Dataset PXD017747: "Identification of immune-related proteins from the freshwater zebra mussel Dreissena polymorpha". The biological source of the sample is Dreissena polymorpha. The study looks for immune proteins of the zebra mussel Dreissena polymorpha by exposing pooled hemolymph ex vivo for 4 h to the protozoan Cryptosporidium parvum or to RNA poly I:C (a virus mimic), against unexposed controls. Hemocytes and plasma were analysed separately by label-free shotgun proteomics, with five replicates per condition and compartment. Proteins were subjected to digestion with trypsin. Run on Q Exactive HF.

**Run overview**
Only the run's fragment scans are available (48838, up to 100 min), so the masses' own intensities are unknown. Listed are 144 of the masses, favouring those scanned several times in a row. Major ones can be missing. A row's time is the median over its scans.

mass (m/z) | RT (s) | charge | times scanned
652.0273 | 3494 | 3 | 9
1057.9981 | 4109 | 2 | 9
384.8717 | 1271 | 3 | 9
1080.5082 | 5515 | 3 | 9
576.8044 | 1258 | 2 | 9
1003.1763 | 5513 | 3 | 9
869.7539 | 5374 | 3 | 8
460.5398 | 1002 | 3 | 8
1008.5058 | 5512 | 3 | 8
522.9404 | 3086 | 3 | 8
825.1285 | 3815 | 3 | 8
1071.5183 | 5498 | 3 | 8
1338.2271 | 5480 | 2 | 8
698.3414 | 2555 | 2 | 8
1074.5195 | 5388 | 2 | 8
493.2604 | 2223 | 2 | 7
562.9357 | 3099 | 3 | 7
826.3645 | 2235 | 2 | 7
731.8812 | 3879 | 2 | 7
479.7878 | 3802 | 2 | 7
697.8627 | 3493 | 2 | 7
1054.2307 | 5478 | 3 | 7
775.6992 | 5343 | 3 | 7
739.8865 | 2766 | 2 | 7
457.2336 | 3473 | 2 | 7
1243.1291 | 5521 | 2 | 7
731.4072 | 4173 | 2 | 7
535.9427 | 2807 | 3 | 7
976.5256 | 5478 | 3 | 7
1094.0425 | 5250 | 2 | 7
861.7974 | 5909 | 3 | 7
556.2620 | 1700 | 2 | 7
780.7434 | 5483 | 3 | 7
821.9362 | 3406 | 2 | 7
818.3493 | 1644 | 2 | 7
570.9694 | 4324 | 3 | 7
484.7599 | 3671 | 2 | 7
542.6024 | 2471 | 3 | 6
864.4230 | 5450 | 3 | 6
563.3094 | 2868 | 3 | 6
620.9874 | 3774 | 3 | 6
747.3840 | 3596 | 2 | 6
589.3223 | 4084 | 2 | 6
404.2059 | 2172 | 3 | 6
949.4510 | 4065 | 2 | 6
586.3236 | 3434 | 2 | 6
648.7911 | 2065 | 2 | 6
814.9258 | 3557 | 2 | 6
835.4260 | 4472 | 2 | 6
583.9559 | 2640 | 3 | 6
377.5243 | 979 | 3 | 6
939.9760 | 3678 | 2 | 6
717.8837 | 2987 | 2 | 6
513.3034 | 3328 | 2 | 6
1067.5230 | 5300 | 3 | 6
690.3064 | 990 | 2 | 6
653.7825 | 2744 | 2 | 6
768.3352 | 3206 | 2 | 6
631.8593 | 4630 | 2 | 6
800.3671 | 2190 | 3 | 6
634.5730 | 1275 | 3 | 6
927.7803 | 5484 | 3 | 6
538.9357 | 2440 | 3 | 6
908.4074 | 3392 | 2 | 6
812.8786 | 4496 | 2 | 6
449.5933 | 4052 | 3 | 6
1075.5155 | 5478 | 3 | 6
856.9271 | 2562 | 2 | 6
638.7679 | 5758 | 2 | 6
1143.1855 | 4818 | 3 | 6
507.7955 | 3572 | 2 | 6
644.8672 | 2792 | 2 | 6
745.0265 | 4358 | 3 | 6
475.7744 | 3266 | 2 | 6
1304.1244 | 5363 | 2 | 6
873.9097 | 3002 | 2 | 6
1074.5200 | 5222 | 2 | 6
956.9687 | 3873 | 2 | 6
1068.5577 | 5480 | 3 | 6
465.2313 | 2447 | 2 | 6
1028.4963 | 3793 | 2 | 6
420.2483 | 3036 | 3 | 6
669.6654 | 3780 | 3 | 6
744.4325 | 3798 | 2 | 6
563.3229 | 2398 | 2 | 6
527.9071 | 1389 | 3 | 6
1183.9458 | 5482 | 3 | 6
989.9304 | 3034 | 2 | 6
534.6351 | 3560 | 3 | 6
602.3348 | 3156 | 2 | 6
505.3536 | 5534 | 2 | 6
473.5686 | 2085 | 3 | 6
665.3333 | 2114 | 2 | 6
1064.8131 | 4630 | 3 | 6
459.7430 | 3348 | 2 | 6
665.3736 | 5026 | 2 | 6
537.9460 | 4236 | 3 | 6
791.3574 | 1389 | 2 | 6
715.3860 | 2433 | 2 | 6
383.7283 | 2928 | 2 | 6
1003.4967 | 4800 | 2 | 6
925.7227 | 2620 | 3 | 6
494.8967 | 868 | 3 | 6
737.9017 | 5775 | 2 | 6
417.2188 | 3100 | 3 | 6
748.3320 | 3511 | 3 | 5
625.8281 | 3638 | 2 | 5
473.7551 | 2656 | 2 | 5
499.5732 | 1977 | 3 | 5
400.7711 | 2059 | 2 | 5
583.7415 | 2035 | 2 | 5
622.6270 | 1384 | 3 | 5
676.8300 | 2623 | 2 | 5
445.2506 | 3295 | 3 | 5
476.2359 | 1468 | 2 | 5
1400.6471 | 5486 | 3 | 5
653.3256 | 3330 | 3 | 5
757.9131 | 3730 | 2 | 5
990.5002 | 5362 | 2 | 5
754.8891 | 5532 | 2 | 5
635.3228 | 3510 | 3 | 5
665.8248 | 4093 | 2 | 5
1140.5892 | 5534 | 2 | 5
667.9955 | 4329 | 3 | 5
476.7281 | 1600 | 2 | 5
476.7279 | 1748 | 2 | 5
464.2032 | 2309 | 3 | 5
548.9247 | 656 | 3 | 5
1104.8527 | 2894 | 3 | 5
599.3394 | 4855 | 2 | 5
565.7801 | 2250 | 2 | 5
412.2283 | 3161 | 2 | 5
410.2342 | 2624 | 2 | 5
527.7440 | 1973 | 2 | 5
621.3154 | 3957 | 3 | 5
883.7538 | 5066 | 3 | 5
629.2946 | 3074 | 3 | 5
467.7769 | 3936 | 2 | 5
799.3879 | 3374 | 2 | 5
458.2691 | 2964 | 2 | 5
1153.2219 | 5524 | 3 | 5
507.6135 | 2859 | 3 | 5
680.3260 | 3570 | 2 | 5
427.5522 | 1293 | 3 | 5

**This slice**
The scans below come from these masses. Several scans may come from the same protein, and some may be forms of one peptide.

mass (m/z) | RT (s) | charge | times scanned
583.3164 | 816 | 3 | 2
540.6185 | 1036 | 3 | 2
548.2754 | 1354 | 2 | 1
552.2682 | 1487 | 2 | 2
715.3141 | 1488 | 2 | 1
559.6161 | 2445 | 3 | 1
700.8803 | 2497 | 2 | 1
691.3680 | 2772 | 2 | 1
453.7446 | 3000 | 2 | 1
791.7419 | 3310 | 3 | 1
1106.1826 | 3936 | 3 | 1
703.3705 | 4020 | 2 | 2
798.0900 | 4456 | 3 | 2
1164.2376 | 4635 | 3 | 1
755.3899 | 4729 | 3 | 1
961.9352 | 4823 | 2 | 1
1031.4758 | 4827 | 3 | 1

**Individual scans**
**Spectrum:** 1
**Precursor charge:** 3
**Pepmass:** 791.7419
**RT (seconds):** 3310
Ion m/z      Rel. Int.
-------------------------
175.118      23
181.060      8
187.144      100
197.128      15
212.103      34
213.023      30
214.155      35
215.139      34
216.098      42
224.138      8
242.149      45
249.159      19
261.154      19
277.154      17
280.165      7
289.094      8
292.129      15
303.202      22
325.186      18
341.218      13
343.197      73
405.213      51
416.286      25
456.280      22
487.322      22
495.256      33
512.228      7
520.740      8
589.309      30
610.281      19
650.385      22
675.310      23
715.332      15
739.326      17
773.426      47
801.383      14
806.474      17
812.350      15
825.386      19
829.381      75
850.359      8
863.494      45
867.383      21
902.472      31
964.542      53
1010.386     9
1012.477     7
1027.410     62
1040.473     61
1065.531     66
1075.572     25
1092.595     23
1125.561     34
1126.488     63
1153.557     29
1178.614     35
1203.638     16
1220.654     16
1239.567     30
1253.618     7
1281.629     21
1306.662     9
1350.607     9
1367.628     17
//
Annotation: y3 at 303.20, y4 at 416.29, y5 at 487.32, y6 at 650.39, y8 at 806.47, y9 at 863.49, y10 at 964.54, y11 at 1092.60, y12 at 1220.65, b2 at 216.10, b6 at 715.33, b7 at 829.38, b9 at 1040.47, b9^2+ at 520.74, b10 at 1153.56, y11-NH3 at 1075.57, y12-NH3 at 1203.64, b7-NH3 at 812.35, b9-NH3^2+ at 512.23, a7 at 801.38, a9 at 1012.48, a10 at 1125.56, internal ALG at 242.15, internal PNI at 325.19, internal ALGV at 341.22, internal YALG at 405.21
Proposed peptide: SQLDRDNPNIQQTGGVYALGVK
How sure: 99%

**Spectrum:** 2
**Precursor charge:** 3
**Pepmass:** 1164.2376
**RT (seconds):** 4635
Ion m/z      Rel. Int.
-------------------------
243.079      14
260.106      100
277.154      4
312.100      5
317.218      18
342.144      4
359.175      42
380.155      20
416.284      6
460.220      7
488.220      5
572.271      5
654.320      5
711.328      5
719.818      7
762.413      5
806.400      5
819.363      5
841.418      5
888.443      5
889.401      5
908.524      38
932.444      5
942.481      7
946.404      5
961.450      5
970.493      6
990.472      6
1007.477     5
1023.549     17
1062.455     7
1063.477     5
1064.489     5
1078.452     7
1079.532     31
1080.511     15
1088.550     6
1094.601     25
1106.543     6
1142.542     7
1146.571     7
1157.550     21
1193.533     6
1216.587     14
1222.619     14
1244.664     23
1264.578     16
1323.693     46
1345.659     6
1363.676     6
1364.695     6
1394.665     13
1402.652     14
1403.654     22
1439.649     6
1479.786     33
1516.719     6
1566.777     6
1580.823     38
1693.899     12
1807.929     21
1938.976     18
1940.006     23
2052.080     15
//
Annotation: y3 at 317.22, y4 at 416.28, y9 at 908.52, y10 at 1023.55, y11 at 1094.60, y12 at 1222.62, y13 at 1323.69, y15 at 1479.79, y16 at 1580.82, y17 at 1693.90, y18 at 1807.93, y19 at 1938.98, y20 at 2052.08, b2 at 260.11, b3 at 359.18, b4 at 488.22, b10 at 1062.46, b2-NH3 at 243.08, b3-NH3 at 342.14, a4 at 460.22
Proposed peptide: MQVENTSGNTYNVLMNITGVTQADGGSYKVVAK picked at isotope +1
How sure: 90%
Also possible: MQVENTSGNTYNVLMN[Deamidated]ITGVTQADGGSYKVVAK [5%]
Deamidation and a 13C precursor both add about 1 Da.

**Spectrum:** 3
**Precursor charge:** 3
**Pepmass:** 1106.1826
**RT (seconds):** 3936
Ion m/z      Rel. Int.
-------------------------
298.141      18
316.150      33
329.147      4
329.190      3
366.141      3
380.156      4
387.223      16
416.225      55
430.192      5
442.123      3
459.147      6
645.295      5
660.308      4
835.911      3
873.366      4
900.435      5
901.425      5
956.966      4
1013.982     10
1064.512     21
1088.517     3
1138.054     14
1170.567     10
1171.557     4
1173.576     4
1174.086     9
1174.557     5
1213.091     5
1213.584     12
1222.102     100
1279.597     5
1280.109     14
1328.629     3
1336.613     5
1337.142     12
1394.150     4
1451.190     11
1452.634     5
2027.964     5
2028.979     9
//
Annotation: y3 at 329.19, y4 at 416.23, y6 at 645.30, y11 at 1170.57, y15^2+ at 835.91, y16^2+ at 900.44, y17^2+ at 956.97, y18^2+ at 1013.98, y19^2+ at 1064.51, y20^2+ at 1138.05, y21^2+ at 1173.58, y22^2+ at 1222.10, y23^2+ at 1279.60, y24^2+ at 1336.61, y25^2+ at 1394.15, y26^2+ at 1451.19, b3 at 316.15, b8 at 873.37, y22-H2O^2+ at 1213.09, y22-NH3^2+ at 1213.58, b3-H2O at 298.14, internal DVN at 329.15, internal TDVN at 430.19, internal NDND at 459.15, y21^2+ 13C at 1174.09, y23^2+ 13C at 1280.11
Proposed peptide: VTDVNDNDPAFTNIEENTRPSVLENDSPGR picked at isotope +1
How sure: 98%

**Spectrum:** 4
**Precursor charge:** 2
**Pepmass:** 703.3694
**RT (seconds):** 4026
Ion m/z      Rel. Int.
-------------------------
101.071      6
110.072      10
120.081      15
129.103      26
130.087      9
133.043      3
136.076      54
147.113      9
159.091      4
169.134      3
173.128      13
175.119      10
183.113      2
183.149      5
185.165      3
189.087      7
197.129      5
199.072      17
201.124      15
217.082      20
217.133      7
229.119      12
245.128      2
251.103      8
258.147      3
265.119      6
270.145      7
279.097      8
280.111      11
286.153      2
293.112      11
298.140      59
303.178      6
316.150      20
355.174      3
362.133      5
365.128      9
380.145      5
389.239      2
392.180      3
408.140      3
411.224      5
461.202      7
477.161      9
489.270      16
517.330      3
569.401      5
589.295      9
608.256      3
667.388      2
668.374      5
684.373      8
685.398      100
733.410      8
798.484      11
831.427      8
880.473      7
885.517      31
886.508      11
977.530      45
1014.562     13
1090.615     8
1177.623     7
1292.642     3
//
Annotation: y1 at 175.12, y3 at 303.18, y7 at 685.40, y8 at 798.48, y9 at 885.52, y10 at 1014.56, y11 at 1177.62, y12 at 1292.64, b2 at 229.12, b3 at 392.18, b5 at 608.26, y3-NH3 at 286.15, y7-H2O at 667.39, y7-NH3 at 668.37, a2 at 201.12, internal SVA at 258.15, internal YES-H2O at 362.13, internal YES at 380.15, internal DYE at 408.14, Y immonium at 136.08
Proposed peptide: IDYESLPVSVAGR
How sure: 99%

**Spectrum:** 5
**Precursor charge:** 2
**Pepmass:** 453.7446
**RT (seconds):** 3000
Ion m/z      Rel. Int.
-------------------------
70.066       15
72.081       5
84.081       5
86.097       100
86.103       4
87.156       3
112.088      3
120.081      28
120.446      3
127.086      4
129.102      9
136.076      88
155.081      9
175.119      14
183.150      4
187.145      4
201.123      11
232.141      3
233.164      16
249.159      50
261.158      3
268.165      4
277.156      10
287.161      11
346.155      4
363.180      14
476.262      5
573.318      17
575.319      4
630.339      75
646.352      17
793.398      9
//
Annotation: y1 at 175.12, y2 at 232.14, y3 at 363.18, y4 at 476.26, y5 at 573.32, y5^2+ at 287.16, y6 at 630.34, y7 at 793.40, b2 at 277.16, y3-NH3 at 346.16, a2 at 249.16, internal GP-CO at 127.09, internal GP at 155.08, internal GPI at 268.17, P immonium at 70.07, L/I immonium at 86.10, R-NH3 immonium at 112.09, Y immonium at 136.08
Proposed peptide: LYGPIMGR
How sure: 90%

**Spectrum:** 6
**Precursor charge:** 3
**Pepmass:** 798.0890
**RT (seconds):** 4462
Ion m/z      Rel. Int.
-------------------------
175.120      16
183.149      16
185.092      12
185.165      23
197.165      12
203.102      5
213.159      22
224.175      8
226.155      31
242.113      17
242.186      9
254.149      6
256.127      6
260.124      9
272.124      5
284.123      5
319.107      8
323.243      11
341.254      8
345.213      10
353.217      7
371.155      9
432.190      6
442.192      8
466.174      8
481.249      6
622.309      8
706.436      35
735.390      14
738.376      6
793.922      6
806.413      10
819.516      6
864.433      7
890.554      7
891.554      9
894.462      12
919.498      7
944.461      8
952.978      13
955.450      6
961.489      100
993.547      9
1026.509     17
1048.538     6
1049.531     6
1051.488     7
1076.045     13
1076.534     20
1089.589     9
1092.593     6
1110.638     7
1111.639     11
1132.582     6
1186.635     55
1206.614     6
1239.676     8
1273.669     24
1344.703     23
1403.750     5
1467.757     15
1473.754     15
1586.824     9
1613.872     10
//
Annotation: y1 at 175.12, y4 at 622.31, y6 at 864.43, y7 at 961.49, y7^2+ at 481.25, y8 at 1089.59, y9 at 1186.64, y10 at 1273.67, y11 at 1344.70, y12 at 1473.75, y13 at 1586.82, y13^2+ at 793.92, y16^2+ at 952.98, y17^2+ at 1026.51, y18^2+ at 1076.05, y19^2+ at 1132.58, b2 at 242.19, b3 at 341.25, b6 at 735.39, b7 at 806.41, b8 at 919.50, b9 at 1048.54, b11 at 1206.61, y7-NH3 at 944.46, b2-H2O at 224.18, b3-H2O at 323.24, internal SP at 185.09, internal PK at 226.16, internal ASP at 256.13, internal SC[Carbamidomethyl]A at 319.11, internal SC[Carbamidomethyl]AL at 432.19, internal FSC[Carbamidomethyl]A at 466.17
Proposed peptide: KLVFSC[Carbamidomethyl]ALEASPKPEINWFR
How sure: 99%
Apparently also in the isolation window: VIISAPSADAPMFVVGVNEGKYK, 3+, precursor 798.09. Ions: b2 at 213.16, y6 at 738.38, y8 at 894.46, y11 at 1239.68, y13 at 1467.76

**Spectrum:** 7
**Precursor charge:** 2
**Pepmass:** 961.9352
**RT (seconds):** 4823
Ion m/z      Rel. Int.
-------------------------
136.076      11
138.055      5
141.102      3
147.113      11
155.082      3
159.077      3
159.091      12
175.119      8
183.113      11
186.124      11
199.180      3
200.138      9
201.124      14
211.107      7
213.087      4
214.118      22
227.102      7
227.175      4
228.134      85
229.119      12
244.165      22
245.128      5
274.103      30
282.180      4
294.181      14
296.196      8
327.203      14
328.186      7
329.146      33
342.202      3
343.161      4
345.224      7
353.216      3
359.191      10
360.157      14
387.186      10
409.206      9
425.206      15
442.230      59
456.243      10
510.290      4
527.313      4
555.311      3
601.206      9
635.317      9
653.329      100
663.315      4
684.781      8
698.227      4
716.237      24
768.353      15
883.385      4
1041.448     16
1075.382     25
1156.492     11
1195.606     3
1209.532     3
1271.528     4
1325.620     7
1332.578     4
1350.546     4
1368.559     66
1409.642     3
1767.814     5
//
Annotation: y1 at 147.11, y2 at 294.18, y3 at 409.21, y5 at 653.33, y6 at 768.35, y7 at 883.39, y9 at 1041.45, y10 at 1156.49, y12 at 1368.56, y12^2+ at 684.78, b2 at 228.13, b3 at 327.20, b4 at 442.23, b5 at 555.31, y5-H2O at 635.32, b2-NH3 at 211.11, b4-NH3 at 425.21, a2 at 200.14, internal GT at 159.08, internal NV-CO at 186.12, internal DI-CO at 201.12, internal PD at 213.09, internal NV at 214.12, internal DI at 229.12, internal PF at 245.13, internal DGT at 274.10, internal VDI at 328.19, internal NVD at 329.15, internal DPF at 360.16, internal PDDGTD at 601.21
Proposed peptide: INVDIPDDGTDDPFDFK
How sure: 99%

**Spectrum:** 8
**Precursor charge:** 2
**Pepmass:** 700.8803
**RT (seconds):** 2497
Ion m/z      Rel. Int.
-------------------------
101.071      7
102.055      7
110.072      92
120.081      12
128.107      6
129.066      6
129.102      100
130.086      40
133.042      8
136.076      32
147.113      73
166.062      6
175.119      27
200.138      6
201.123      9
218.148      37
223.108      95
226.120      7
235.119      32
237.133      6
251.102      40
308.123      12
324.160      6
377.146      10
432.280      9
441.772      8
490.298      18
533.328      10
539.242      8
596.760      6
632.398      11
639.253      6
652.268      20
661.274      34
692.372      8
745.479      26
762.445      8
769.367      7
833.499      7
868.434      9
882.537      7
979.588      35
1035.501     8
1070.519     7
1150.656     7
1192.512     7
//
Annotation: y1 at 147.11, y2 at 218.15, y4 at 432.28, y5 at 533.33, y6 at 632.40, y7 at 745.48, y8 at 882.54, y8^2+ at 441.77, y9 at 979.59, y9^2+ at 490.30, y11 at 1150.66, b2 at 251.10, b3 at 308.12, b7 at 769.37, b8 at 868.43, b10 at 1070.52, y1-H2O at 129.10, y1-NH3 at 130.09, y2-H2O at 200.14, y2-NH3 at 201.12, b6-NH3 at 639.25, a2 at 223.11, prec-NH3^2+ at 692.37, internal PH at 235.12, H immonium at 110.07, Y immonium at 136.08
Proposed peptide: SYGNPHLVTTLAK
How sure: 99%

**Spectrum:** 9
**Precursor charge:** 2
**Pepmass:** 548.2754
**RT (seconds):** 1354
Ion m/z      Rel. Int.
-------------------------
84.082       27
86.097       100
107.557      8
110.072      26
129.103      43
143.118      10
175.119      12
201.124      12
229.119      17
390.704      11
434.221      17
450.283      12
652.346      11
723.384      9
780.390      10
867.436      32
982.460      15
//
Annotation: y1 at 175.12, y3 at 450.28, y5 at 652.35, y6 at 723.38, y7^2+ at 390.70, y8 at 867.44, y8^2+ at 434.22, y9 at 982.46, b2 at 229.12, a2 at 201.12, K-NH3 immonium at 84.08, L/I immonium at 86.10
Proposed peptide: IDSGASDKFR
How sure: 99%

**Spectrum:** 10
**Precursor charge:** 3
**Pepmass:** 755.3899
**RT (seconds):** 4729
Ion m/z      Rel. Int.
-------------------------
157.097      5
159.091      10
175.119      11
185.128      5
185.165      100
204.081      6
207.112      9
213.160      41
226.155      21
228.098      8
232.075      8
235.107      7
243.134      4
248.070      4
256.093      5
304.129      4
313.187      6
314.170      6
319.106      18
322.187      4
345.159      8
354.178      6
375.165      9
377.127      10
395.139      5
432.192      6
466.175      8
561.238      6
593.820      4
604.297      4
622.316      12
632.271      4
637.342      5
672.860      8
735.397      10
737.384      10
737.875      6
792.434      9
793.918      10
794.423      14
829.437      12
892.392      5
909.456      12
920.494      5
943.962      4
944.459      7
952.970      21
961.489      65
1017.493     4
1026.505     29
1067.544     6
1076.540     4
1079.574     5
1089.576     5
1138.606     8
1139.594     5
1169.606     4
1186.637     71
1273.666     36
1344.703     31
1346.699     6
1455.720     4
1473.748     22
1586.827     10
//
Against scan 6, the neutral mass is about 128.10 Da lighter. The peaks in common include scan 6's y9, y10, y11, y12, y13, y13^2+, y16^2+ and y17^2+. Moved by the same mass: scan 6's b3 to 213.16 (b2 here).
Annotation: y1 at 175.12, y2 at 322.19, y4 at 622.32, y5 at 735.40, y7 at 961.49, y8 at 1089.58, y9 at 1186.64, y9^2+ at 593.82, y10 at 1273.67, y10^2+ at 637.34, y11 at 1344.70, y11^2+ at 672.86, y12 at 1473.75, y12^2+ at 737.38, y13 at 1586.83, y13^2+ at 793.92, y14^2+ at 829.44, y15^2+ at 909.46, y16^2+ at 952.97, y17^2+ at 1026.51, b2 at 213.16, y4-H2O at 604.30, y7-NH3 at 944.46, y9-NH3 at 1169.61, y12-H2O at 1455.72, y16-H2O^2+ at 943.96, y17-H2O^2+ at 1017.49, a2 at 185.17, internal AL at 185.13, internal C[Carbamidomethyl]A-CO at 204.08, internal FS-CO at 207.11, internal PK at 226.16, internal C[Carbamidomethyl]A at 232.08, internal FS at 235.11, internal LE at 243.13, internal SC[Carbamidomethyl] at 248.07, internal SPK at 313.19, internal ALE at 314.17, internal SC[Carbamidomethyl]A at 319.11, internal C[Carbamidomethyl]AL at 345.16, internal FSC[Carbamidomethyl]-H2O at 377.13, internal FSC[Carbamidomethyl] at 395.14, internal SC[Carbamidomethyl]AL at 432.19, internal FSC[Carbamidomethyl]A at 466.18, W immonium at 159.09, y13^2+ 13C at 794.42
Proposed peptide: LVFSC[Carbamidomethyl]ALEASPKPEINWFR
How sure: 99%

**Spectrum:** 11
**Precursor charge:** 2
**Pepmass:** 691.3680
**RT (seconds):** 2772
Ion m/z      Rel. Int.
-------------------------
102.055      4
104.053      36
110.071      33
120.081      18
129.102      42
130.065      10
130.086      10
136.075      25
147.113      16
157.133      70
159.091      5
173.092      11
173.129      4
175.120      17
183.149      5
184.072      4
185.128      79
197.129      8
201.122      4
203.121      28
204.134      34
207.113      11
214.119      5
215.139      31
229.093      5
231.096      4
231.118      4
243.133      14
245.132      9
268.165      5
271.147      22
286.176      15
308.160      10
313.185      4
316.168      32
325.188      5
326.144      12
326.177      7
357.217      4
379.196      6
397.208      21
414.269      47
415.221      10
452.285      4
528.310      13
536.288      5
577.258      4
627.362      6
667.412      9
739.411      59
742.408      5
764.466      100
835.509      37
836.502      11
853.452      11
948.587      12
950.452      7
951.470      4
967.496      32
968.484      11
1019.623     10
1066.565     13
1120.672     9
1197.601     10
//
Annotation: y1 at 147.11, y2 at 204.13, y4 at 414.27, y5 at 528.31, y7 at 739.41, y8 at 853.45, y9 at 967.50, y10 at 1066.57, y11 at 1197.60, b2 at 185.13, b3 at 316.17, y1-H2O at 129.10, y1-NH3 at 130.09, b9-H2O at 950.45, a2 at 157.13, internal MV-CO at 203.12, internal VN at 214.12, internal NN at 229.09, internal MV at 231.12, internal IM at 245.13, internal PIG at 268.17, internal NPI at 325.19, internal NNP at 326.14, M immonium at 104.05
Proposed peptide: AIMVNNPNNPIGK
How sure: 99%

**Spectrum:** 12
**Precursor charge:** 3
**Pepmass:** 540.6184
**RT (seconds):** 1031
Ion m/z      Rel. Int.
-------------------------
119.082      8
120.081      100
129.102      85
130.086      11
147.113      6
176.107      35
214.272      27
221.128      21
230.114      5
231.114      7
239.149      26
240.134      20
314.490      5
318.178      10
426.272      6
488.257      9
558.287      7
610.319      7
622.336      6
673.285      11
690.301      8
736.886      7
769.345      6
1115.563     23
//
Annotation: y1 at 147.11, y3 at 318.18, y6 at 690.30, y10 at 1115.56, y10^2+ at 558.29, y11^2+ at 622.34, y13^2+ at 736.89, y1-H2O at 129.10, y1-NH3 at 130.09, y6-NH3 at 673.29, b2-H2O at 231.11, b4-NH3 at 488.26, a2 at 221.13, internal TQ at 230.11, internal KPSL at 426.27, F immonium at 120.08
Proposed peptide: FTQKPSLKQEDNGK
How sure: 90%

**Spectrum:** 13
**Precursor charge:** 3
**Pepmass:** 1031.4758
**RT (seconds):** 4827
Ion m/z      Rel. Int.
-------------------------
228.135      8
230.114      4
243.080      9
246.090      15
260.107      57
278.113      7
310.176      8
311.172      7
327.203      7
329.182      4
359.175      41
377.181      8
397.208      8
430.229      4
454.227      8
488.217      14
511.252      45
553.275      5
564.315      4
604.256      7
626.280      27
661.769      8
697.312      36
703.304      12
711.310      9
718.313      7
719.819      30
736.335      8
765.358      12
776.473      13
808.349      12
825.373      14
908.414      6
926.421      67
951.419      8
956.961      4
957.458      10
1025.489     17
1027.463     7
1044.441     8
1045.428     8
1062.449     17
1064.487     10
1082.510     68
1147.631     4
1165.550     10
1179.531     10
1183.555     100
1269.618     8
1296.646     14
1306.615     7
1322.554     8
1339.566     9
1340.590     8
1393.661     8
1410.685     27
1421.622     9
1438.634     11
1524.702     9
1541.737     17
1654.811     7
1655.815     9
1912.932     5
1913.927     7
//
Annotation: y2 at 310.18, y3 at 397.21, y4 at 454.23, y5 at 511.25, y6 at 626.28, y7 at 697.31, y8 at 825.37, y9 at 926.42, y10 at 1025.49, y11 at 1082.51, y12 at 1183.56, y13 at 1296.65, y14 at 1410.69, y15 at 1541.74, y16 at 1654.81, b2 at 260.11, b3 at 359.18, b4 at 488.22, b6 at 703.30, b10 at 1062.45, b12 at 1339.57, b13 at 1438.63, y8-NH3 at 808.35, y9-H2O at 908.41, y11-H2O at 1064.49, y12-H2O at 1165.55, y14-NH3 at 1393.66, y15-NH3 at 1524.70, b2-NH3 at 243.08, b10-H2O at 1044.44, b10-NH3 at 1045.43, internal QV at 228.14, internal TQ at 230.11, internal MN at 246.09, internal YN at 278.11, internal NIT-H2O at 311.17, internal NVL at 327.20, internal NIT at 329.18, internal YNV at 377.18, y16 13C at 1655.82
Proposed peptide: MQVENTSGNTYNVLMNITGVTQADGGSYK
How sure: 90%

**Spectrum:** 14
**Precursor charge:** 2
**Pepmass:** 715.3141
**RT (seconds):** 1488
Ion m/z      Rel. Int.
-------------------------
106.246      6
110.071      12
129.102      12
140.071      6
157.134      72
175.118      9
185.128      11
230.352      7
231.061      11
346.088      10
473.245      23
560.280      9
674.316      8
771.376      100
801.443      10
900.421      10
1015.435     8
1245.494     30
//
Annotation: y1 at 175.12, y4 at 473.25, y5 at 560.28, y6 at 674.32, y7 at 771.38, y8 at 900.42, y9 at 1015.44, y11 at 1245.49, b2 at 185.13, a2 at 157.13, internal DD at 231.06, internal DDD at 346.09
Proposed peptide: AIDDDEPNSPNSR
How sure: 99%

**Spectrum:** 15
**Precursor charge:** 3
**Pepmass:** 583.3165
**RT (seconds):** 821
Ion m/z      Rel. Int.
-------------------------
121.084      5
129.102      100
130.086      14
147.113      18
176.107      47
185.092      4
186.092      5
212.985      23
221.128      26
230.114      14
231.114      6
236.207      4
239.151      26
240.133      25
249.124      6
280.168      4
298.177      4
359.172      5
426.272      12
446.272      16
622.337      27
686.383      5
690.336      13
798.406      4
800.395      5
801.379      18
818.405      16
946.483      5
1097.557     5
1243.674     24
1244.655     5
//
Against scan 12, this peptide measures about 128.09 Da heavier. The peaks in common include scan 12's y1. Shifted by that mass, divided by the ion's charge: that scan's y3 to 446.27 (y4 here), y6 to 818.41 (y7 here), y10 to 1243.67 (y11 here), y10^2+ to 622.34 (y11^2+ here), y11^2+ to 686.38 (y12^2+ here).
Annotation: y1 at 147.11, y4 at 446.27, y6 at 690.34, y7 at 818.41, y11 at 1243.67, y11^2+ at 622.34, y12^2+ at 686.38, b2 at 249.12, y1-H2O at 129.10, y1-NH3 at 130.09, y7-H2O at 800.40, y7-NH3 at 801.38, b2-H2O at 231.11, b3-H2O at 359.17, a2 at 221.13, internal PS at 185.09, internal TQ at 230.11, internal PSL-H2O at 280.17, internal PSL at 298.18, internal KPSL at 426.27
Proposed peptide: FTQKPSLKQEDNGKK
How sure: 99%

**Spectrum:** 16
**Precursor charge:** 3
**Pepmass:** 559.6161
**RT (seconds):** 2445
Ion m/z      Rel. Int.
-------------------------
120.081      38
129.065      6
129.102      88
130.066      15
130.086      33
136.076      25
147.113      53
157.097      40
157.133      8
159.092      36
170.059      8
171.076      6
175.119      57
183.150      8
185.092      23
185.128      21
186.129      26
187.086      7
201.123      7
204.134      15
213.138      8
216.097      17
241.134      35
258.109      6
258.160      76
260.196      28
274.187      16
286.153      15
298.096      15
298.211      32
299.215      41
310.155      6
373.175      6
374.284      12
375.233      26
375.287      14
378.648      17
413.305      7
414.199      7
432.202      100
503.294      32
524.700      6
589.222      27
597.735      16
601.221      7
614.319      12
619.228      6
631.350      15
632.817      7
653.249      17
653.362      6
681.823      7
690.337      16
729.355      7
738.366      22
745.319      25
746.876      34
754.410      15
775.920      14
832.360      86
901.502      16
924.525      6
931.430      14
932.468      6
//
Annotation: y1 at 175.12, y2 at 274.19, y3 at 375.23, y4 at 503.29, y5 at 631.35, y10^2+ at 632.82, y11^2+ at 690.34, y12^2+ at 746.88, b2 at 185.09, y5-NH3 at 614.32, y11-NH3^2+ at 681.82, y12-NH3^2+ at 738.37, a2 at 157.10, F immonium at 120.08
Proposed peptide: SPLDRDFTNQQTVR
How sure: 99%

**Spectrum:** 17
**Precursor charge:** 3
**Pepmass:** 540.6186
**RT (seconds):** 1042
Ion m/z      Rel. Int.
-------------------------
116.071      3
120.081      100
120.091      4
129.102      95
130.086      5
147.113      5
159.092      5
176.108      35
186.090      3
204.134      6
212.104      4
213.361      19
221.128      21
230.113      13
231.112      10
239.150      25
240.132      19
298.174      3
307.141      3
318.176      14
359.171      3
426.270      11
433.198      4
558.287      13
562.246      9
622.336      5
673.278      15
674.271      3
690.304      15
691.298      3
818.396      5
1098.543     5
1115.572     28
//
The same precursor as scan 12 and at about the same time. Recurring here: scan 12's y1, y3, y6, y10, y10^2+ and y11^2+.
Annotation: y1 at 147.11, y2 at 204.13, y3 at 318.18, y5 at 562.25, y6 at 690.30, y7 at 818.40, y10 at 1115.57, y10^2+ at 558.29, y11^2+ at 622.34, y1-H2O at 129.10, y1-NH3 at 130.09, y6-NH3 at 673.28, y10-NH3 at 1098.54, b2-H2O at 231.11, b3-H2O at 359.17, a2 at 221.13, internal TQ-H2O at 212.10, internal TQ at 230.11, internal PSL at 298.17, internal KPSL at 426.27, F immonium at 120.08
Proposed peptide: FTQKPSLKQEDNGK
How sure: 99%

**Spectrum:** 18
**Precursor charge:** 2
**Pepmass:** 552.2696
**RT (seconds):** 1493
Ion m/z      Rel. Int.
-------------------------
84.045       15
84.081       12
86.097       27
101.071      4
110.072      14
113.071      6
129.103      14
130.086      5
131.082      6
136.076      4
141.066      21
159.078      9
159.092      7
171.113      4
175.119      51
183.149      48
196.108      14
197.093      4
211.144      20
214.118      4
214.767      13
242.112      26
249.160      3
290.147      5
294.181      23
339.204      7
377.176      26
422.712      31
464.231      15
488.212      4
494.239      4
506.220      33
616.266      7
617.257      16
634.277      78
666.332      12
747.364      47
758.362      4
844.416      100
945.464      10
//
Annotation: y1 at 175.12, y2 at 290.15, y3 at 377.18, y4 at 506.22, y5 at 634.28, y6 at 747.36, y7 at 844.42, y7^2+ at 422.71, y8 at 945.46, b2 at 159.08, y4-H2O at 488.21, y5-H2O at 616.27, y5-NH3 at 617.26, y8-H2O^2+ at 464.23, b2-H2O at 141.07, b3-H2O at 242.11, a2 at 131.08, internal PL-CO at 183.15, internal PL at 211.14, internal PLQ at 339.20, E-H2O immonium at 84.05, L/I immonium at 86.10, Q immonium at 101.07
Proposed peptide: GTTPLQESDR
How sure: 99%

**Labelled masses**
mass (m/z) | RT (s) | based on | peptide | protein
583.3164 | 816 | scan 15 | FTQKPSLKQEDNGKK | Ig-like domain-containing protein (A0A9D4RSI9)
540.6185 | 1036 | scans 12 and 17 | FTQKPSLKQEDNGK | Ig-like domain-containing protein (A0A9D4RSI9)
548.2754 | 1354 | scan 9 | IDSGASDKFR | Cadherin domain-containing protein (A0A9D4MA46)
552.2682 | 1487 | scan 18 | GTTPLQESDR | Ig-like domain-containing protein (A0A9D4RSI9)
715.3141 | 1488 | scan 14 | AIDDDEPNSPNSR | Cadherin domain-containing protein (A0A9D4MA46)
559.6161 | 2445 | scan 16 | SPLDRDFTNQQTVR | Cadherin domain-containing protein (A0A9D4MA46)
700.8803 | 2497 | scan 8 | SYGNPHLVTTLAK | Aminotransferase class I/classII large domain-containing protein (A0A9D4FMR8)
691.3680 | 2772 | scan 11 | AIMVNNPNNPIGK | Aminotransferase class I/classII large domain-containing protein (A0A9D4FMR8)
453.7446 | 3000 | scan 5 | LYGPIMGR | Aminotransferase class I/classII large domain-containing protein (A0A9D4FMR8)
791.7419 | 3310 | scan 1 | SQLDRDNPNIQQTGGVYALGVK | Cadherin domain-containing protein (A0A9D4MA46)
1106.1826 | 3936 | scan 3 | VTDVNDNDPAFTNIEENTRPSVLENDSPGR picked at isotope +1 | Cadherin domain-containing protein (A0A9D4MA46)
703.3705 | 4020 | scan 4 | IDYESLPVSVAGR | Cadherin domain-containing protein (A0A9D4MA46)
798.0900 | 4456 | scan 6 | KLVFSC[Carbamidomethyl]ALEASPKPEINWFR | Ig-like domain-containing protein (A0A9D4RSI9)
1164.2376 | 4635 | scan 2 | MQVENTSGNTYNVLMNITGVTQADGGSYKVVAK picked at isotope +1 | Ig-like domain-containing protein (A0A9D4RSI9)
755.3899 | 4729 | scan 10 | LVFSC[Carbamidomethyl]ALEASPKPEINWFR | Ig-like domain-containing protein (A0A9D4RSI9)
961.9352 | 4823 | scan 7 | INVDIPDDGTDDPFDFK | Aminotransferase class I/classII large domain-containing protein (A0A9D4FMR8)
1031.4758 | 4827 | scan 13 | MQVENTSGNTYNVLMNITGVTQADGGSYK | Ig-like domain-containing protein (A0A9D4RSI9)

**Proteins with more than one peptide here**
- Scans 1, 3, 4, 9, 14 and 16: 6 peptides of Cadherin domain-containing protein (DPMN_035204, A0A9D4MA46). These scans cover residues 97-110, 316-337, 617-629, 660-672, 750-759 and 1143-1172 of its 1922 residues.
- Scans 2, 6, 10, 12, 13, 15, 17 and 18: 7 peptides of Ig-like domain-containing protein (DPMN_000996, A0A9D4RSI9). These scans cover residues 11-54 and 57-89 of its 99 residues.
- Scans 5, 7, 8 and 11: 4 peptides of Aminotransferase class I/classII large domain-containing protein (DPMN_152896, A0A9D4FMR8). These scans cover residues 68-88, 177-189 and 349-365 of its 426 residues.